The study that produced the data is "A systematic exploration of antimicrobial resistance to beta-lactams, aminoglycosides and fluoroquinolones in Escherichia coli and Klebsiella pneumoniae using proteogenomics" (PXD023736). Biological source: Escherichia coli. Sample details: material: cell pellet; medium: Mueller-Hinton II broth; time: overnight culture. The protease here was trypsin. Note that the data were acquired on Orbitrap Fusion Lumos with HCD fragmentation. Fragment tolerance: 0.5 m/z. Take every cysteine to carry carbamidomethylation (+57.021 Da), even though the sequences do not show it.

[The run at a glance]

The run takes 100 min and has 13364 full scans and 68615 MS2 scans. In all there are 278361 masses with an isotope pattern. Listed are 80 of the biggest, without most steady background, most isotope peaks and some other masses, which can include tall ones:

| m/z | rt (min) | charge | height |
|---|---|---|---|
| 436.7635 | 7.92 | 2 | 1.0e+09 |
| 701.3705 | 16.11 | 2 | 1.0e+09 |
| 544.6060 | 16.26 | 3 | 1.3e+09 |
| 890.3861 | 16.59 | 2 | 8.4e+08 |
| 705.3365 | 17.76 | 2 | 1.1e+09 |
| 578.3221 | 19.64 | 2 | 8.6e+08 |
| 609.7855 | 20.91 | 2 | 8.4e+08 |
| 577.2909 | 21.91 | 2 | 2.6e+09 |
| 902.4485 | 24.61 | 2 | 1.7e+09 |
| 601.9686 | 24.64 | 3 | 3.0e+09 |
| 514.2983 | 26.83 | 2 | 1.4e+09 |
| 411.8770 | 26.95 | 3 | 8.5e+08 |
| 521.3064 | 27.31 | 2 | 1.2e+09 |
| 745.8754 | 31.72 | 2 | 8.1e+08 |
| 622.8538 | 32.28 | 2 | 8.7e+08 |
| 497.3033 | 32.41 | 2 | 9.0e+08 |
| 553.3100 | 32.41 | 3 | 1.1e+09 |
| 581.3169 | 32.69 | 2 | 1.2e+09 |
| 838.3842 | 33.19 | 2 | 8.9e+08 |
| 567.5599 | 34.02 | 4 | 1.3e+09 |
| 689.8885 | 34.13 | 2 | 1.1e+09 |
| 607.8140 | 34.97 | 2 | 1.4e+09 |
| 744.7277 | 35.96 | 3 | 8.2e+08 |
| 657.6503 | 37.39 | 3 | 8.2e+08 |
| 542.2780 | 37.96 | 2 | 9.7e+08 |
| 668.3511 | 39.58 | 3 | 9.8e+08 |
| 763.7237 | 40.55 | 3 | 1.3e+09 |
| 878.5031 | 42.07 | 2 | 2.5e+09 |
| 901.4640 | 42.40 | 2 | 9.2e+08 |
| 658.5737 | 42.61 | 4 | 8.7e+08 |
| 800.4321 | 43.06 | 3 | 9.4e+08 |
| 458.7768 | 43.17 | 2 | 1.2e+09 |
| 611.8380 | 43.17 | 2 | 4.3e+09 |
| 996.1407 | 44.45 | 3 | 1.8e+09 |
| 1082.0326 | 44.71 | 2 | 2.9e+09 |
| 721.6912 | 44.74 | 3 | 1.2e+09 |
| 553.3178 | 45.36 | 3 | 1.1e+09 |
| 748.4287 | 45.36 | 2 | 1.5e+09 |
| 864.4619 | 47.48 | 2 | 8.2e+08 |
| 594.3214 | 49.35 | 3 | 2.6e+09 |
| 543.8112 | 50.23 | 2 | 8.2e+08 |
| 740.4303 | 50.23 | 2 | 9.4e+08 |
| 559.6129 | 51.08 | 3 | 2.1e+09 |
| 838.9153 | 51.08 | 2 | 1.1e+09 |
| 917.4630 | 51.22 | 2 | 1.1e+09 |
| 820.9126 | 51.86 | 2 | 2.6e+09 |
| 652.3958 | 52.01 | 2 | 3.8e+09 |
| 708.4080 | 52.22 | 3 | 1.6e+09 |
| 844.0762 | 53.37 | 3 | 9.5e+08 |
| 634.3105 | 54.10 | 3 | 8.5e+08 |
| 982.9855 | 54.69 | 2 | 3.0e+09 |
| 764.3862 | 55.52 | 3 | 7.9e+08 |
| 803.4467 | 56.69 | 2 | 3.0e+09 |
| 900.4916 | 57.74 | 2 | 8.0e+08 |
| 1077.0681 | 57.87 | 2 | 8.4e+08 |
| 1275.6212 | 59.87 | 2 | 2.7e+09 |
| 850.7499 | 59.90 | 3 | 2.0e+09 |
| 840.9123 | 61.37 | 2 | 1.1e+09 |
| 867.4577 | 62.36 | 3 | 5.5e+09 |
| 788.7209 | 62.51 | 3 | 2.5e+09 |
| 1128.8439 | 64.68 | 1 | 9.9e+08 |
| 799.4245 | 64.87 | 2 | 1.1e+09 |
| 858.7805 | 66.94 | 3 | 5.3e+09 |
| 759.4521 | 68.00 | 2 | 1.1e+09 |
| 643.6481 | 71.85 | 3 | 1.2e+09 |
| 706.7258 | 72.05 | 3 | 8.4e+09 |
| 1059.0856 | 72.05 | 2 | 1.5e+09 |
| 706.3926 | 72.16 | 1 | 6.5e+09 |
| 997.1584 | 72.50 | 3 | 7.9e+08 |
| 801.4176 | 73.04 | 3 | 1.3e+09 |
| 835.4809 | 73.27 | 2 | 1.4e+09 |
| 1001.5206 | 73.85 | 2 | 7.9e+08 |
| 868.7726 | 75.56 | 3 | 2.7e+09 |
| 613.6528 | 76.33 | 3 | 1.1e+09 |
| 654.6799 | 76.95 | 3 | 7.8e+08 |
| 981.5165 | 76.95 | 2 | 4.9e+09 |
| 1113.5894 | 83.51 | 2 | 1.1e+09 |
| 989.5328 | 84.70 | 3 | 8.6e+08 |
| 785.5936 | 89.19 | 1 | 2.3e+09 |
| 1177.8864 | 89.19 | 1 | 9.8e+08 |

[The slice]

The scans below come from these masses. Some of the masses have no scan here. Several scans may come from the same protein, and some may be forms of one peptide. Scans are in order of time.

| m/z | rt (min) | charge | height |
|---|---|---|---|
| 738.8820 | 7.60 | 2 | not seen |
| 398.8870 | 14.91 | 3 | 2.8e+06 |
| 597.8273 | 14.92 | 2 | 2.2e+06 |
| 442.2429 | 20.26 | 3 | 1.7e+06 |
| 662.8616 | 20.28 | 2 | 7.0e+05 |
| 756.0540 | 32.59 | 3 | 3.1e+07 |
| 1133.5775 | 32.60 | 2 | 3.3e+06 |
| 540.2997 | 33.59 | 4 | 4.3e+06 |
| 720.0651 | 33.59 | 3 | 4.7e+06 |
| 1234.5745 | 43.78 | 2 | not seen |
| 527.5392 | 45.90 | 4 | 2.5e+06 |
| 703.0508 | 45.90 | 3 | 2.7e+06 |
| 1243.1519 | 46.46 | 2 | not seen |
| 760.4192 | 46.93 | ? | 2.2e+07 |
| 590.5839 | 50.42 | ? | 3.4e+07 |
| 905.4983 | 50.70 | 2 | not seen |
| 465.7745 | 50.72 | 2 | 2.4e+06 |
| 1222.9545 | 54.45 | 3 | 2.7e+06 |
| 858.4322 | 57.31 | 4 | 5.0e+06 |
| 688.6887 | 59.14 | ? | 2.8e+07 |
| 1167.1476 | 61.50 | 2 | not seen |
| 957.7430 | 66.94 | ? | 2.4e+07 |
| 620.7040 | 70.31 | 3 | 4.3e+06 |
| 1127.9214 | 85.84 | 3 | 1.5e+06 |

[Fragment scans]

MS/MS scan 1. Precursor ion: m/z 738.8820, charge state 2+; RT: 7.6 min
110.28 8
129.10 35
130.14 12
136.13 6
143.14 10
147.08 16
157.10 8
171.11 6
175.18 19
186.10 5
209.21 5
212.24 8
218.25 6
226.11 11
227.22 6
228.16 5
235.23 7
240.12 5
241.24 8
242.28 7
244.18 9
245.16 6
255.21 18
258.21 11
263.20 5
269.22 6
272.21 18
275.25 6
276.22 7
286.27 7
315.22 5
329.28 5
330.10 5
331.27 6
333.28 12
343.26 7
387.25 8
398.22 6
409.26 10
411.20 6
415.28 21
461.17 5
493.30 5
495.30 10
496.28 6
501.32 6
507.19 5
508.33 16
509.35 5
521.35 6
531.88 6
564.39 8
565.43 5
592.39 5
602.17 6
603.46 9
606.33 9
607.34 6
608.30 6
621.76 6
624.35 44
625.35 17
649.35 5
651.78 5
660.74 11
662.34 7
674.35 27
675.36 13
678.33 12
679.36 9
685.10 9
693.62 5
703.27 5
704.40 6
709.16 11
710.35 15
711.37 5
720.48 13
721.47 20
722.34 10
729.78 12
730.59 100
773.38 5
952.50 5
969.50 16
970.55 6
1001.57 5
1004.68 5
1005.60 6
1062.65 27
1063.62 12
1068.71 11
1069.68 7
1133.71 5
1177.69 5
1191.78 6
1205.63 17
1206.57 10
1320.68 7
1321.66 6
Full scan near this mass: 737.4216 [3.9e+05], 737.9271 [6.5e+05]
ID: REEPQSIEVHPR
Posterior probability: 0.99
From: HTH-type transcriptional repressor PurR (purR, P0ACP8)
Interpreted peaks:
ion	m/z
a1	129.10
y1-H2O	157.10
y1	175.18
y2-NH3	255.21
a2	258.21
b2-NH3	269.22
y2	272.21
b2	286.27
a3	387.25
b3-NH3	398.22
y3	409.26
b3	415.28
b4-NH3	495.30
y4	508.33
y4 isotope	509.35
y9(2+)	531.88
b10(2+)	603.46
b6-NH3	710.35
b6-NH3 isotope	711.37
precursor-H2O(2+)	729.78
b8-NH3	952.50
b8	969.50
b8 isotope	970.55
y9	1062.65
y9 isotope	1063.62
b9	1068.71
b9 isotope	1069.68
y10	1191.78
b10	1205.63
b10 isotope	1206.57
y11	1320.68
y11 isotope	1321.66

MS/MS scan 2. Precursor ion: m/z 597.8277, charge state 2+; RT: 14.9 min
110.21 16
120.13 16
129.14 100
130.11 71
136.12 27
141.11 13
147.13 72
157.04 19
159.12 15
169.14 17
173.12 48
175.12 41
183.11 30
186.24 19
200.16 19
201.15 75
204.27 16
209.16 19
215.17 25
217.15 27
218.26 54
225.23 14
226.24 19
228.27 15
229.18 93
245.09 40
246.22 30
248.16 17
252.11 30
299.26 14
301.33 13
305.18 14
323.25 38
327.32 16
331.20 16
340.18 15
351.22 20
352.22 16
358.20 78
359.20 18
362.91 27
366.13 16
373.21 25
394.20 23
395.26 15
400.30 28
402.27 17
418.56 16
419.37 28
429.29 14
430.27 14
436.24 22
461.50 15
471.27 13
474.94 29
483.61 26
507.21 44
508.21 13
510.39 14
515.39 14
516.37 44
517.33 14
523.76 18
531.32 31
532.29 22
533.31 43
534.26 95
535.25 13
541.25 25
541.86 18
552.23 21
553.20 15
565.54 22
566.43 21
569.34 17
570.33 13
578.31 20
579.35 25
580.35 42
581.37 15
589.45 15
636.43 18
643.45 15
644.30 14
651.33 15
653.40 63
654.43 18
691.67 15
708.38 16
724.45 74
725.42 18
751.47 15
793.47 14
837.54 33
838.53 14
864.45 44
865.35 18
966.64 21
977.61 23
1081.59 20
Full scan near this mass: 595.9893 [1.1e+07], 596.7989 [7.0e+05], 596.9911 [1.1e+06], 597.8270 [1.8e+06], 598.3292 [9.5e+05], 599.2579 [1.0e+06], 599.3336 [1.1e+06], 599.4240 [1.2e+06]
ID: LDELAHNALAK
Posterior probability: 0.99
From: Acyl-coenzyme A dehydrogenase (fadE, Q8X7R2)
Interpreted peaks:
ion	m/z
Imm-H	110.21
y1-H2O	129.14
y1	147.13
y2-H2O	200.16
a2	201.15
y2	218.26
b2	229.18
y6(2+)	327.32
y3	331.20
b3-H2O	340.18
b3	358.20
b3 isotope	359.20
y7(2+)	362.91
y4	402.27
y8(2+)	419.37
b4	471.27
y5	516.37
y5 isotope	517.33
y6-NH3	636.43
y6	653.40
y6 isotope	654.43
y7	724.45
y7 isotope	725.42
b7	793.47
y8	837.54
y8 isotope	838.53
b8	864.45
b8 isotope	865.35
y9	966.64
b9	977.61
y10	1081.59

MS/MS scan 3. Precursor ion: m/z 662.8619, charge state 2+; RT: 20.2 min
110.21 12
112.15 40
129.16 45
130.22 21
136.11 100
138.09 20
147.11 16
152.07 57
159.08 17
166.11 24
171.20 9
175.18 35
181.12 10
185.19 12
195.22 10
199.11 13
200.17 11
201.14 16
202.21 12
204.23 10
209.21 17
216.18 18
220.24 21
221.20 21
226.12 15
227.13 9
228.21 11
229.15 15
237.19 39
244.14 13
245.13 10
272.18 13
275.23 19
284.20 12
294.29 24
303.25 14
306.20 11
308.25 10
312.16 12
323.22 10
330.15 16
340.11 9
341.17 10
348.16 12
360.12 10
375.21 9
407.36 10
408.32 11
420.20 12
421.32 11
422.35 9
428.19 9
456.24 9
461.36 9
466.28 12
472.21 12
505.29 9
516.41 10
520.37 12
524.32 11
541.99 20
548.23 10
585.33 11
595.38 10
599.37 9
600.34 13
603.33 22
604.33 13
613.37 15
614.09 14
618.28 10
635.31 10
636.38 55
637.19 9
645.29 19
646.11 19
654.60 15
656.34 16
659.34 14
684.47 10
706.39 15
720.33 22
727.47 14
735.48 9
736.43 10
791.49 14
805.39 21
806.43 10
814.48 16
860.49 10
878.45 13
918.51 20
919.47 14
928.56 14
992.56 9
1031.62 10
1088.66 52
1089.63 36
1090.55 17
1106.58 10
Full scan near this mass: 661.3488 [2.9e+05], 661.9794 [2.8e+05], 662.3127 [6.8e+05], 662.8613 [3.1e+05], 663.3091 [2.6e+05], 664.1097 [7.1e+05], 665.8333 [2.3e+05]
ID: VHGLLVQSMANR
Posterior probability: 0.99
From: Peptidyl-lysine N-acetyltransferase PatZ (patZ, P76594)
Interpreted peaks:
ion	m/z
Imm-H	110.21
y1	175.18
a2	209.21
b2	237.19
y2-NH3	272.18
b3	294.29
y3	360.12
b4	407.36
b5	520.37
y6	706.39
y7	805.39
y7 isotope	806.43
y8	918.51
y8 isotope	919.47
y9	1031.62
y10	1088.66
y10 isotope	1089.63

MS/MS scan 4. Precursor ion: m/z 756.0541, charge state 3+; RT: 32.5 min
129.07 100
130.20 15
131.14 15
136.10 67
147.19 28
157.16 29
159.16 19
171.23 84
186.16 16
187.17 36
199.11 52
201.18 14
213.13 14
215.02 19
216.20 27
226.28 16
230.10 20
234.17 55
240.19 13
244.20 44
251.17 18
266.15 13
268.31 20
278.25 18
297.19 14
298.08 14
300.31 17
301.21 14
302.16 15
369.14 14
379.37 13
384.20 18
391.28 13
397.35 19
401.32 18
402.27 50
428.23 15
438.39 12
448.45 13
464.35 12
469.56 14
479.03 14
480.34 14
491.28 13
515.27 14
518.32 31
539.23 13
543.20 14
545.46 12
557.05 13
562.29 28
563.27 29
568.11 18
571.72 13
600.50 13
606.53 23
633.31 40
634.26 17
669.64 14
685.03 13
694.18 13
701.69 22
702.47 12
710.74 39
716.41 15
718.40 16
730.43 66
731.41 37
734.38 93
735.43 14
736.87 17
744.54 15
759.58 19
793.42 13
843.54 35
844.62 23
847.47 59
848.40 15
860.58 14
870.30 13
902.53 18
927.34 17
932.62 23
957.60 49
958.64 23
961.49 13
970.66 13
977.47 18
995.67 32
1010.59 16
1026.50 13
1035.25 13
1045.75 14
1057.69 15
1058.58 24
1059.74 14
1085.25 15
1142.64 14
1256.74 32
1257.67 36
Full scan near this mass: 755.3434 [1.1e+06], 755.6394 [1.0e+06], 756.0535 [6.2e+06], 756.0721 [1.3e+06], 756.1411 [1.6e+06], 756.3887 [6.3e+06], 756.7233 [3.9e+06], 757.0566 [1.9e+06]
ID: VVYRPDINQGNYLTANDVSK
Posterior probability: 0.99
From: Outer membrane protein assembly factor BamE (bamE, P0A937)
Interpreted peaks:
ion	m/z
y1-H2O	129.07
Imm-Y	136.10
y1	147.19
a2	171.23
b2	199.11
y2-H2O	216.20
y2	234.17
b4	518.32
y5	562.29
b10(2+)	571.72
y6	633.31
y6 isotope	634.26
b12(2+)	710.74
y7-H2O	716.41
b6	730.43
b6 isotope	731.41
y7	734.38
y7 isotope	735.43
b7	843.54
b7 isotope	844.62
y8	847.47
y8 isotope	848.40
b8	957.60
b8 isotope	958.64
y9	1010.59
b10	1142.64
b11	1256.74

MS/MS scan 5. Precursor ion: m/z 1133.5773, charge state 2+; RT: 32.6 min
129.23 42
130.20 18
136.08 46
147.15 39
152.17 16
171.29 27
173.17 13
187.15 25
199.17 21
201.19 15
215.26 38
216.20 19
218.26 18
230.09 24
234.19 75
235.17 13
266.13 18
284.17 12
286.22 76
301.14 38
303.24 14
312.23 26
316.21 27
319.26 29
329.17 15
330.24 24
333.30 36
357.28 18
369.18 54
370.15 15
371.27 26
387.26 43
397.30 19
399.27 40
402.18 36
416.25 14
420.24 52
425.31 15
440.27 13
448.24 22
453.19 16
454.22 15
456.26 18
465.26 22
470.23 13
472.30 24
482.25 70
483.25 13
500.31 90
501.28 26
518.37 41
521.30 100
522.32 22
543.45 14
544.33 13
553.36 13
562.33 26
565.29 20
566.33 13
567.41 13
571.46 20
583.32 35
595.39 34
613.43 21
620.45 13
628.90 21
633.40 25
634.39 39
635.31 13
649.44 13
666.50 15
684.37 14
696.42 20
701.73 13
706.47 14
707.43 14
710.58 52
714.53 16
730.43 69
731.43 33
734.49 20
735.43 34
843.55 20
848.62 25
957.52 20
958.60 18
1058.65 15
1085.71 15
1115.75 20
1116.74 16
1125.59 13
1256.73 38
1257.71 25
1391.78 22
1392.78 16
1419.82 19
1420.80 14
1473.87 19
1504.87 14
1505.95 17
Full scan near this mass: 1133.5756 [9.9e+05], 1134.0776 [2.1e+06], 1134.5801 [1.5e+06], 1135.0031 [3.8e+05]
The same neutral mass as scan 4, in a different charge state and at about the same time. The peaks in common include that scan's b8, b11, b12(2+), y1, y2, y5, y6 and y7.
ID: VVYRPDINQGNYLTANDVSK
Posterior probability: 0.99
From: Outer membrane protein assembly factor BamE (bamE, P0A937)
Interpreted peaks:
ion	m/z
y1-H2O	129.23
Imm-Y	136.08
y1	147.15
a2	171.29
b2	199.17
y2	234.19
y3-NH3	316.21
y3	333.30
y4	448.24
b4-H2O	500.31
b4	518.37
y5	562.33
y6	633.40
b12(2+)	710.58
b6	730.43
b6 isotope	731.43
y7	734.49
b7	843.55
b8	957.52
b9	1085.71
b10-NH3	1125.59
b11	1256.73
b11 isotope	1257.71
a12	1391.78
b12	1419.82
b12 isotope	1420.80
a13	1504.87

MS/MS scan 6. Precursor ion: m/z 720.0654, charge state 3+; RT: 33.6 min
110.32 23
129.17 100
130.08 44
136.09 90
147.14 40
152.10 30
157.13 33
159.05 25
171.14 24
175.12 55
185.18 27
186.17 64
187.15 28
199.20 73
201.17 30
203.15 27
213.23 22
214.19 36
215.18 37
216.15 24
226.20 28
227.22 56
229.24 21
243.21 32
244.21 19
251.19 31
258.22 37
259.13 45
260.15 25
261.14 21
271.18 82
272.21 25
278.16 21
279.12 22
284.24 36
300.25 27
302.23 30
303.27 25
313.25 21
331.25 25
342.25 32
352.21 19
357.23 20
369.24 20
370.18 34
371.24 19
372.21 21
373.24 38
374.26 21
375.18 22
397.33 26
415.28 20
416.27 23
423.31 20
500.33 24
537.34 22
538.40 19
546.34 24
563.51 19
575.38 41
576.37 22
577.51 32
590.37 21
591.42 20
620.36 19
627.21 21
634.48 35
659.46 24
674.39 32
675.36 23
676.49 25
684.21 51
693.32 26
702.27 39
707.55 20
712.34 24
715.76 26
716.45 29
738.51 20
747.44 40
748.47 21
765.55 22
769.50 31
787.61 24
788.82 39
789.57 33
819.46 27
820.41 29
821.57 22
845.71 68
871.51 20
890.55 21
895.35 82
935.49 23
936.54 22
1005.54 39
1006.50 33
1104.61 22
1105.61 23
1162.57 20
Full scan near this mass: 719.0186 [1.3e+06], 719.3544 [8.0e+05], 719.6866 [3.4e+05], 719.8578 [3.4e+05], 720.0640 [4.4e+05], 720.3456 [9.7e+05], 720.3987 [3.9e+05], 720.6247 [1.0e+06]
ID: GVNVVLTTGRPYAGVHNYLK
Posterior probability: 0.99
From: Sugar phosphatase YidA (yidA, P0A8Y5)
Interpreted peaks:
ion	m/z
a2 or y1-H2O	129.17
Imm-Y	136.09
y1	147.14
b2	157.13
a3	243.21
b3	271.18
b4-H2O	352.21
b4	370.18
y3	423.31
y4	537.34
y11(2+)	659.46
y5	674.39
b14(2+)	693.32
y13(2+)	738.51
y14(2+)	788.82
y15(2+)	845.71
y16(2+)	895.35

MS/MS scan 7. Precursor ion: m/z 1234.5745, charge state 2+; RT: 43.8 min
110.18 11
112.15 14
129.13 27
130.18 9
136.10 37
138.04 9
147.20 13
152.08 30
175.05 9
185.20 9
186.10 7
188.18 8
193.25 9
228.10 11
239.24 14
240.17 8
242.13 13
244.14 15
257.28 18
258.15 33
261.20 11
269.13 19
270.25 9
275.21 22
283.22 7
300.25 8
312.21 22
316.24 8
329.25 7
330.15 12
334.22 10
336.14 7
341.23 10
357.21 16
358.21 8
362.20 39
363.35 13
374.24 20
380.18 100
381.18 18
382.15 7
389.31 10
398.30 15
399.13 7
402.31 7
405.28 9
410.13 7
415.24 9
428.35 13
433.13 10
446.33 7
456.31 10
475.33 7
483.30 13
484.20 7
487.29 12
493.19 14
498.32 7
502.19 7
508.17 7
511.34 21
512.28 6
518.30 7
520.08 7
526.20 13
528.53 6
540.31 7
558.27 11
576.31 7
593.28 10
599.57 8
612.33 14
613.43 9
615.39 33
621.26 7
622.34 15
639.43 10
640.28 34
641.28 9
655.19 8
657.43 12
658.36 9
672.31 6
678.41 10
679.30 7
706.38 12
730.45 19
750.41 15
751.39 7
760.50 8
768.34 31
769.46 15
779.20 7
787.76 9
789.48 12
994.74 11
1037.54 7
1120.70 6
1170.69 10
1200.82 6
ID: ELHMEQPGDYCITYN[Deamidated]GALVQK as its M+1 isotope
Posterior probability: 0.90
From: Sugar phosphatase YidA (yidA, P0A8Y5)
Interpreted peaks:
ion	m/z
Imm-H	110.18
y1-H2O	129.13
Imm-Y	136.10
y1	147.20
y2-NH3	258.15
y2	275.21
y3-NH3	357.21
b3-H2O	362.20
b3-H2O isotope	363.35
y3	374.24
b3	380.18
b3 isotope	381.18
a4	483.30
y4	487.29
b4-H2O	493.19
b4	511.34
b4 isotope	512.28
y5-H2O	540.31
y5	558.27
a5	612.33
y6	615.39
b5-H2O	622.34
b5	640.28
b5 isotope	641.28
y7	730.45
b6-H2O	750.41
b6	768.34
b6 isotope	769.46
b9	1037.54

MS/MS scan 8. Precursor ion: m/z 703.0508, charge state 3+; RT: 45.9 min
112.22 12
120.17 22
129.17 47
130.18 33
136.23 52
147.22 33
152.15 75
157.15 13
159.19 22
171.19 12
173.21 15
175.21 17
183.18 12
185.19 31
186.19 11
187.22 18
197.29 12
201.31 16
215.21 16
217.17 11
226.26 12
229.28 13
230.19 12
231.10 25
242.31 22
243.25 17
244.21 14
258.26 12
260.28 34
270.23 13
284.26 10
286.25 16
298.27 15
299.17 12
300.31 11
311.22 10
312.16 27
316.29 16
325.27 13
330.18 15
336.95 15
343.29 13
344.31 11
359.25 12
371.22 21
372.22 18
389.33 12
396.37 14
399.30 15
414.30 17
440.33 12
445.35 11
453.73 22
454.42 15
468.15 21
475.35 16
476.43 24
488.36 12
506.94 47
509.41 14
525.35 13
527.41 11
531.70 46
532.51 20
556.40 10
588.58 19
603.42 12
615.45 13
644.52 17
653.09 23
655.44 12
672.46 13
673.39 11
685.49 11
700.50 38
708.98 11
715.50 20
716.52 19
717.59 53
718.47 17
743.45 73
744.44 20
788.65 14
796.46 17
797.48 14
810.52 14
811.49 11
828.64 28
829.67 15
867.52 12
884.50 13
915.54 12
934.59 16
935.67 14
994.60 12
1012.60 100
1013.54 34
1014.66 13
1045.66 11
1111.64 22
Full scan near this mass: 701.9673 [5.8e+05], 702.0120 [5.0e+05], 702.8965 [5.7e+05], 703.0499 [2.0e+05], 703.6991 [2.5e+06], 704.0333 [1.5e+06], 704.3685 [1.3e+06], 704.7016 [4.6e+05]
ID: LAVRPYPHQLEEWVELK
Posterior probability: 0.99
From: Peptidyl-lysine N-acetyltransferase PatZ (patZ, P76594)
Interpreted peaks:
ion	m/z
y1-H2O	129.17
Imm-Y	136.23
y1	147.22
a2	157.15
Imm-W	159.19
b2	185.19
y2	260.28
b3	284.26
y3	389.33
b4	440.33
b8(2+)	468.15
y4	488.36
b9(2+)	531.70
b10(2+)	588.58
b11(2+)	653.09
b6	700.50
b12(2+)	717.59
b13(2+)	810.52
y7-NH3 or b15-H2O(2+)	915.54
b8	934.59
y8	1045.66

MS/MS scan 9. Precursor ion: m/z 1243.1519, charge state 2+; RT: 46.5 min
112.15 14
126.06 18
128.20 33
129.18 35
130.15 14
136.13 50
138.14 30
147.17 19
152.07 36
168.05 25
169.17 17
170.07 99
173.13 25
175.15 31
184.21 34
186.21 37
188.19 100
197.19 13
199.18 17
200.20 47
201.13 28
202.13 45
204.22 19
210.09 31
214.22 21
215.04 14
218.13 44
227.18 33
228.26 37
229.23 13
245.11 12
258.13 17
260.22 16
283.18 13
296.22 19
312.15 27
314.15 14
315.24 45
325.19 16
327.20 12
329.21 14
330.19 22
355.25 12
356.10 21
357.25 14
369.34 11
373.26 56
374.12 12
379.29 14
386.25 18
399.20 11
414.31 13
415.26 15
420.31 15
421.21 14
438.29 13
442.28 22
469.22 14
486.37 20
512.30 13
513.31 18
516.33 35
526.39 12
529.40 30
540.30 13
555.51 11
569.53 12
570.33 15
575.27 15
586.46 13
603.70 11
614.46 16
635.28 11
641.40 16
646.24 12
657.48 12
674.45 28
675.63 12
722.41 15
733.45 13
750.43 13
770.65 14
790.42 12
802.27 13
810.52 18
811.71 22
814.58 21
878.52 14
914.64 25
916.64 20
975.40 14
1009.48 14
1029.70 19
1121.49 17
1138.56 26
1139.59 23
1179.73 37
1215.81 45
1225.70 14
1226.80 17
ID: SINVDDFDPEELATKPVKLPEK as its M+1 isotope
Posterior probability: 0.85
From: Acyl-coenzyme A dehydrogenase (fadE, Q8X7R2)
Interpreted peaks:
ion	m/z
y1-H2O	129.18
y1	147.17
a2	173.13
b3	315.24
y3-H2O	355.25
y3	373.26
y3 isotope	374.12
a4	386.25
b4	414.31
y4	486.37
b5-NH3	512.30
b5	529.40
y5	614.46
y7	810.52
a8	878.52
a9	975.40

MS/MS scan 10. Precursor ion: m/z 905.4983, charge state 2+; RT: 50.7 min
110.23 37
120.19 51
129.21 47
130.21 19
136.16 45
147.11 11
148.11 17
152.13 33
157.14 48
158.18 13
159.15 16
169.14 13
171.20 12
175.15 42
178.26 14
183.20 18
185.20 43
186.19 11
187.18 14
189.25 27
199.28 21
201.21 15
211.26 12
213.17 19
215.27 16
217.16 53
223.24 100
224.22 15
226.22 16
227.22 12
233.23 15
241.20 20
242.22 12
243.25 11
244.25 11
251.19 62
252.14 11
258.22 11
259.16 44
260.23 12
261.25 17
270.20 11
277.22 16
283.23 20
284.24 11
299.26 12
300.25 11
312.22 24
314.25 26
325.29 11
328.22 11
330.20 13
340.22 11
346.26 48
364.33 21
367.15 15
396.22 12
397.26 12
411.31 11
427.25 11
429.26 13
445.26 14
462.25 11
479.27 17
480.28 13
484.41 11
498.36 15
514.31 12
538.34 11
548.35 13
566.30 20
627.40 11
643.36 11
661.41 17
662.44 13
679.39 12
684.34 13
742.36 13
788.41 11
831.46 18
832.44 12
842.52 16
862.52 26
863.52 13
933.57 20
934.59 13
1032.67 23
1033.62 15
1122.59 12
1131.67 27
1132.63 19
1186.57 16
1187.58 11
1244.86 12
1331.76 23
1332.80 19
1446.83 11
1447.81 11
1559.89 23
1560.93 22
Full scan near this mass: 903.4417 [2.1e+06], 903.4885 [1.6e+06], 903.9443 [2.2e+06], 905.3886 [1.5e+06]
ID: HILDSIVVAPYLQGER
Posterior probability: 0.99
From: Ribosomal RNA small subunit methyltransferase G (rsmG, P0A6U7)
Interpreted peaks:
ion	m/z
Imm-Y	136.16
y1-H2O	157.14
y1	175.15
a2	223.24
b2-H2O	233.23
b2	251.19
b3-H2O	346.26
b3	364.33
b4	479.27
a5	538.34
b5-H2O	548.35
b5	566.30
b6-H2O	661.41
b6	679.39
y7	862.52
y7 isotope	863.52
y8	933.57
y8 isotope	934.59
y9	1032.67
y9 isotope	1033.62
y10	1131.67
y10 isotope	1132.63
y11	1244.86
y12	1331.76
y12 isotope	1332.80
y13	1446.83
y13 isotope	1447.81
y14	1559.89
y14 isotope	1560.93

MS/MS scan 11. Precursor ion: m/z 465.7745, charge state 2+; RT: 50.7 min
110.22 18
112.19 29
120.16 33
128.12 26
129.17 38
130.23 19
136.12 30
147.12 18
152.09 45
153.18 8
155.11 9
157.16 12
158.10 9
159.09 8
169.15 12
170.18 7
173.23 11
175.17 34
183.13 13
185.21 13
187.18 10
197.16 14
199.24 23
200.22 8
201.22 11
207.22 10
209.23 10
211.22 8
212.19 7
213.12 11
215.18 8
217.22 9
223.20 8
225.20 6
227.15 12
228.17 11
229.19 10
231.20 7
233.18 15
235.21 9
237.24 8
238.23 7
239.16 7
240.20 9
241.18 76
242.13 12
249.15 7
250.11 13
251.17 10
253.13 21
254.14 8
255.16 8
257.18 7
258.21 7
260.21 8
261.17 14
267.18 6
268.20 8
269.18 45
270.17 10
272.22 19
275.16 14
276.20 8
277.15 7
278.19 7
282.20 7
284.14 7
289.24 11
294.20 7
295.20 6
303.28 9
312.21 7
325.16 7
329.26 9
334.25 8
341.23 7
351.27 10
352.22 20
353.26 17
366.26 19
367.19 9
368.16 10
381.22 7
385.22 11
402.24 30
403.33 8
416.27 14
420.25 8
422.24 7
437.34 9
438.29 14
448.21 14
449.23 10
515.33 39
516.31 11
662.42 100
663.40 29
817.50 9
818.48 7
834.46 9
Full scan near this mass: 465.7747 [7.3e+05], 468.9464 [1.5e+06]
ID: VTAGSVIQR
Posterior probability: 0.80
From: Putative protein JayE (jayE, P75981), if the peptide is right
Interpreted peaks:
ion	m/z
y1-H2O	157.16
a2	173.23
y1	175.17
b2-H2O	183.13
b2	201.22
b3	272.22
y2	303.28
b4	329.26
y3 or b5	416.27
y4	515.33
y4 isotope	516.31

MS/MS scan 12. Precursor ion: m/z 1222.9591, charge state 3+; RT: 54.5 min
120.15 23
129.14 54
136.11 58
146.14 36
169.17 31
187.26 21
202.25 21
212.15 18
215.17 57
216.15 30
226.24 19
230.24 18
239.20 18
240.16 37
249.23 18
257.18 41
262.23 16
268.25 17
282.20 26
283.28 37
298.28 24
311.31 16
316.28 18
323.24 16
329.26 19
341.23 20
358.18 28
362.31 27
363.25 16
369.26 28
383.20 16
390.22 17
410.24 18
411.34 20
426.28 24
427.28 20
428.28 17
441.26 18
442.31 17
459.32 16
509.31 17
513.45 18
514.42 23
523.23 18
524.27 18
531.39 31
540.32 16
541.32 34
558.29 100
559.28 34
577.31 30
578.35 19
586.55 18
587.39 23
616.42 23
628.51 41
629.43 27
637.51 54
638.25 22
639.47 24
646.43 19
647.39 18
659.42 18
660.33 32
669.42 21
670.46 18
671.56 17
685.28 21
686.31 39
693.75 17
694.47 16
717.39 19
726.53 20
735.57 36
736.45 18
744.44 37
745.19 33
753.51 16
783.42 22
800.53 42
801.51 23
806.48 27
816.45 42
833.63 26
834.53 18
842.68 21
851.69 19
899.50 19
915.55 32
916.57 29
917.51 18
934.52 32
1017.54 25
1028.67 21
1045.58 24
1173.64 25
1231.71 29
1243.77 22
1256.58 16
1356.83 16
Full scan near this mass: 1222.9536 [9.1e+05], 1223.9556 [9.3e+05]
ID: QQPGHEGVTQQTLTLTFNSSGVLTNIDNKPALSGN
Posterior probability: 0.90
From: Outer membrane protein assembly factor BamE (bamE, P0A937)
Interpreted peaks:
ion	m/z
Imm-F	120.15
b2-H2O	239.20
b2-NH3	240.16
b2	257.18
y4	390.22
b4	411.34
y6-H2O	540.32
y6-NH3	541.32
y6	558.29
y6 isotope	559.28
b12(2+)	646.43
b6-NH3	660.33
y7-NH3	669.42
y7	686.31
b7-NH3	717.39
b14(2+)	753.51
y8-NH3	783.42
y8	800.53
y8 isotope	801.51
b8-NH3	816.45
y9	915.55
b9	934.52
y10	1028.67
b11-NH3	1173.64
y12	1243.77
y13	1356.83

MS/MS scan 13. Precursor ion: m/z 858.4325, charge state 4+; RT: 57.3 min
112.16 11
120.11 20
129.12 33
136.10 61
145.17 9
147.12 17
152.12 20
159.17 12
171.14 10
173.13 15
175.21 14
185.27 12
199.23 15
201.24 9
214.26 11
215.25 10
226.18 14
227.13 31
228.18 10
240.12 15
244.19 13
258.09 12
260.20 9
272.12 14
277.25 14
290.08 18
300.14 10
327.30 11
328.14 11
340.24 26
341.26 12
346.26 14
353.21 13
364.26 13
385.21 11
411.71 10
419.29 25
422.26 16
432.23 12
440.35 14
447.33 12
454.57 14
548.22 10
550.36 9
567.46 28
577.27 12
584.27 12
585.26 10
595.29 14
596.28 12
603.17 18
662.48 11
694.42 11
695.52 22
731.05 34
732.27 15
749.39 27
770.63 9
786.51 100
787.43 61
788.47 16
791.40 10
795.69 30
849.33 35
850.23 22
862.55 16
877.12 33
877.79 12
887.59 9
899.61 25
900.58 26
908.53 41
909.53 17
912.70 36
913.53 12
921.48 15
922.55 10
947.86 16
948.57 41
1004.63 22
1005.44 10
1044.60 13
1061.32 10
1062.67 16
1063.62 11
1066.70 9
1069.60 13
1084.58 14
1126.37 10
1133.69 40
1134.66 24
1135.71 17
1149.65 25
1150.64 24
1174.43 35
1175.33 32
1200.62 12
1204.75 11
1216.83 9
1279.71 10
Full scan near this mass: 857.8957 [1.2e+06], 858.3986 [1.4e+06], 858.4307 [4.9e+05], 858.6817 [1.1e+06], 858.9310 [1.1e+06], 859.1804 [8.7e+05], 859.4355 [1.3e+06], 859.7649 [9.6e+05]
ID: TADGSYVNLYPELLAAYEAGQAPKPNIHGNTR
Posterior probability: 0.99
From: Alpha-galactosidase (melA, P06720)
Interpreted peaks:
ion	m/z
Imm-Y	136.10
b2	173.13
y1	175.21
a3	260.20
b5	432.23
y4	447.33
b6-H2O	577.27
y5	584.27
b6	595.29
b7	694.42
y14(2+)	731.05
y15(2+)	795.69
y16(2+)	877.12
y8	908.53
y8 isotope	909.53
y17(2+)	912.70
b9 or b17(2+)	921.48
y19(2+)	1004.63
y20(2+)	1061.32
b10	1084.58
y10	1133.69
y10 isotope	1134.66
b22(2+)	1149.65
y22(2+)	1174.43
y11	1204.75

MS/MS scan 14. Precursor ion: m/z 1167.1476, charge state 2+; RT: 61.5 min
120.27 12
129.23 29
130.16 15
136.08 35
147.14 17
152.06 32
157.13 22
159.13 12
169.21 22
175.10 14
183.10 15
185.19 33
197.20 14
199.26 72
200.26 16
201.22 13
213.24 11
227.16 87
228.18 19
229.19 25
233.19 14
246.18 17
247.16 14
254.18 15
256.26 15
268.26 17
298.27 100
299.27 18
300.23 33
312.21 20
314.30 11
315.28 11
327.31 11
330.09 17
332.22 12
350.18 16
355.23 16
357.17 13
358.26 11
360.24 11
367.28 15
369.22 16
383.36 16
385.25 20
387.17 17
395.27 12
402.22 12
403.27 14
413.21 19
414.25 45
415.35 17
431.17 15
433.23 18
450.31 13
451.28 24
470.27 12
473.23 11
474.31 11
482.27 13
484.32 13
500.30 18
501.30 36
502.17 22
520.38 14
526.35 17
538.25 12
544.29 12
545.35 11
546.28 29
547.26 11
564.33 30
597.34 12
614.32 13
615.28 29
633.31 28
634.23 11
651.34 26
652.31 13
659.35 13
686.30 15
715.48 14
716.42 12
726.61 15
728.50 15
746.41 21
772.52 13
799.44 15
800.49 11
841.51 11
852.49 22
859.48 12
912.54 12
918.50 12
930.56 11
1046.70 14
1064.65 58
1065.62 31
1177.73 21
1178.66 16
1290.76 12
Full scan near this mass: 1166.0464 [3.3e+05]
ID: LIAIDMDGTLLLPDHTISPAVK
Posterior probability: 0.99
From: Sugar phosphatase YidA (yidA, P0A8Y5)
Interpreted peaks:
ion	m/z
y1	147.14
a2	199.26
b2	227.16
y2-NH3	229.19
y2	246.18
b3	298.27
y3-NH3	300.23
a4	383.36
y4	414.25
y4 isotope	415.35
y5-NH3	484.32
y5	501.30
b5	526.35
y6-NH3	597.34
y6	614.32
y7	715.48
b7 or y15-H2O(2+)	772.52
y8	852.49
b9-H2O	912.54
b9	930.56
y10	1064.65
y10 isotope	1065.62
y11	1177.73
y11 isotope	1178.66
y12	1290.76

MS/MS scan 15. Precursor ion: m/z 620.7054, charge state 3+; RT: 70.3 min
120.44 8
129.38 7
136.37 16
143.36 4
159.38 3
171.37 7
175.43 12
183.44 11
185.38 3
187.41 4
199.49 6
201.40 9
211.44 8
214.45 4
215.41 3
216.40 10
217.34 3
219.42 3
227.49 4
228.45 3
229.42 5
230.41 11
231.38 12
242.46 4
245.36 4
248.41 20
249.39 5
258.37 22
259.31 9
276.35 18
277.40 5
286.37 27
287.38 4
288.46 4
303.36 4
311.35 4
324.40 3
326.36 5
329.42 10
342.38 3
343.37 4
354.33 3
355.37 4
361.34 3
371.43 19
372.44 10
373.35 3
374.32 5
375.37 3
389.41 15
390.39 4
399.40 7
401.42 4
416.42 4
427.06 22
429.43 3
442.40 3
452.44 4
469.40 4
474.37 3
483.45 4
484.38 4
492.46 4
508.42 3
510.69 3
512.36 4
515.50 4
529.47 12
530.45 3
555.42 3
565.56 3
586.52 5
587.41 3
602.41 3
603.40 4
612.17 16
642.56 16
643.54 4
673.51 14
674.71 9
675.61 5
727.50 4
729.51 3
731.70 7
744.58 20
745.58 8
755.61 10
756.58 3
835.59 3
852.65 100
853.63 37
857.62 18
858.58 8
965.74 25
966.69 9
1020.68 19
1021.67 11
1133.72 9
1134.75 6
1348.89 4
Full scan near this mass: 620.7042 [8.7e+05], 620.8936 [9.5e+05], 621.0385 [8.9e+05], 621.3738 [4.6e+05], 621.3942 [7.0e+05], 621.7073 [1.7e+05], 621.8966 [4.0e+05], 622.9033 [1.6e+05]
ID: LGDILSQLYLASAVLKR
Posterior probability: 0.99
From: Acyl-coenzyme A dehydrogenase (fadE, Q8X7R2)
Interpreted peaks:
ion	m/z
y4(2+)	258.37
y2	303.36
y3	416.42
y8(2+)	429.43
b5	512.36
y4	515.50
y5	586.52
y6	673.51
y13(2+)	731.70
y7	744.58
y7 isotope	745.58
y8	857.62
y8 isotope	858.58
y9	1020.68
y9 isotope	1021.67
y10	1133.72
y10 isotope	1134.75
y12	1348.89

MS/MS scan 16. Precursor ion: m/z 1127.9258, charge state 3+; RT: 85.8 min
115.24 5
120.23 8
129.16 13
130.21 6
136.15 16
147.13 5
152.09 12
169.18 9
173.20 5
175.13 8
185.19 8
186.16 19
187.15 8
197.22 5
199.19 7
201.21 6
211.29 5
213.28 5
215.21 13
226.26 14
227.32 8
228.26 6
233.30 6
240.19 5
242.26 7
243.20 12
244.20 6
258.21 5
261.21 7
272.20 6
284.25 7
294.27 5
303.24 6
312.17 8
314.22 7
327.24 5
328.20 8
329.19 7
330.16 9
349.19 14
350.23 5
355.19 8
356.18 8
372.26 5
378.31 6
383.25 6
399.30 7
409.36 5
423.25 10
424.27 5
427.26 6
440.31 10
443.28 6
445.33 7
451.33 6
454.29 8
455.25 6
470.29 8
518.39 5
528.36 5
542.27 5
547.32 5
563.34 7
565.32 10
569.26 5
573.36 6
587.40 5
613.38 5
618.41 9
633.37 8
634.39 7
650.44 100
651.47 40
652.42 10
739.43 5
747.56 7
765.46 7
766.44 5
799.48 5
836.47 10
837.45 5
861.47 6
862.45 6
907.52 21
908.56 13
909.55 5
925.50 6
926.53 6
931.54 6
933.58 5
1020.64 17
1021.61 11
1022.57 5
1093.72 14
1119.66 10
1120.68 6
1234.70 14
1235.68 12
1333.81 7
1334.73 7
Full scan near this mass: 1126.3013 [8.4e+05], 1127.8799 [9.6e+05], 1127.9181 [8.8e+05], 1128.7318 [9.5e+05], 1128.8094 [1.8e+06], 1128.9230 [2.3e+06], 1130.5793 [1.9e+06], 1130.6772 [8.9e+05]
ID: GQYLTPSEHNPVGLLEEALVDVIAADPIHQR
Posterior probability: 0.99
From: Acyl-coenzyme A dehydrogenase (fadE, Q8X7R2)
Interpreted peaks:
ion	m/z
Imm-Y	136.15
y2(2+)	152.09
b2-NH3	169.18
y1	175.13
b2	186.16
y2	303.24
b3	349.19
b3 isotope	350.23
y6(2+)	383.25
y3-NH3	423.25
y3	440.31
y8(2+)	454.29
b5	563.34
y5-NH3	633.37
y5	650.44
y5 isotope	651.47
y6	765.46
y7	836.47
y7 isotope	837.45
y8	907.52
y8 isotope	908.56
y9	1020.64
y9 isotope	1021.61
y10	1119.66
y10 isotope	1120.68
y11	1234.70
y11 isotope	1235.68
y12	1333.81
y12 isotope	1334.73

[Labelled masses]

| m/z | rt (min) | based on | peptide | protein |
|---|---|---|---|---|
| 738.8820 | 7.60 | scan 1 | REEPQSIEVHPR | purR |
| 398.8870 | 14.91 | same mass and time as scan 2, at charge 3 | LDELAHNALAK | fadE |
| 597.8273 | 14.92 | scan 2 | LDELAHNALAK | fadE |
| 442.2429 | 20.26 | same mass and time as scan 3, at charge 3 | VHGLLVQSMANR | patZ |
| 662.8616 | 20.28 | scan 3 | VHGLLVQSMANR | patZ |
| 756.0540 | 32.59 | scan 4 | VVYRPDINQGNYLTANDVSK | bamE |
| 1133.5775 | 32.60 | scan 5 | VVYRPDINQGNYLTANDVSK | bamE |
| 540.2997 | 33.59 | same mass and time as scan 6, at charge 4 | GVNVVLTTGRPYAGVHNYLK | yidA |
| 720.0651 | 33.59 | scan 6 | GVNVVLTTGRPYAGVHNYLK | yidA |
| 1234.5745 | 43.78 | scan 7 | ELHMEQPGDYCITYN[Deamidated]GALVQK as its M+1 isotope | yidA |
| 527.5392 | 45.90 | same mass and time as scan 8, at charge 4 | LAVRPYPHQLEEWVELK | patZ |
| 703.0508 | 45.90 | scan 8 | LAVRPYPHQLEEWVELK | patZ |
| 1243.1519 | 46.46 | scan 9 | SINVDDFDPEELATKPVKLPEK as its M+1 isotope | fadE |
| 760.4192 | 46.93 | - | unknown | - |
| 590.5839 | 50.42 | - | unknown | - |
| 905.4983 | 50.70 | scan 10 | HILDSIVVAPYLQGER | rsmG |
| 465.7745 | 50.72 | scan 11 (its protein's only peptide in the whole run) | VTAGSVIQR (uncertain) | jayE, if the peptide is right (rests on one peptide) |
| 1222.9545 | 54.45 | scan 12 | QQPGHEGVTQQTLTLTFNSSGVLTNIDNKPALSGN | bamE |
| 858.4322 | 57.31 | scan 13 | TADGSYVNLYPELLAAYEAGQAPKPNIHGNTR | melA |
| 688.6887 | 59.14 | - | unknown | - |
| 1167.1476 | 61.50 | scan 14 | LIAIDMDGTLLLPDHTISPAVK | yidA |
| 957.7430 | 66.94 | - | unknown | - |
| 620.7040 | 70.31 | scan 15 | LGDILSQLYLASAVLKR | fadE |
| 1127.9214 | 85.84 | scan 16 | GQYLTPSEHNPVGLLEEALVDVIAADPIHQR | fadE |

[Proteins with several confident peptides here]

- Scans 2, 9, 15 and 16: 4 peptides of Acyl-coenzyme A dehydrogenase (fadE, Q8X7R2). These scans cover residues 611-627, 711-741, 755-765 and 786-807 of its 814 residues.
- Scans 3 and 8: 2 peptides of Peptidyl-lysine N-acetyltransferase PatZ (patZ, P76594). These scans cover residues 568-579 and 705-721 of its 886 residues.
- Scans 4, 5 and 12: 2 peptides of Outer membrane protein assembly factor BamE (bamE, P0A937). These scans cover residues 26-45 and 79-113 of its 113 residues.
- Scans 6, 7 and 14: 3 peptides of Sugar phosphatase YidA (yidA, P0A8Y5). These scans cover residues 5-26 and 36-76 of its 270 residues.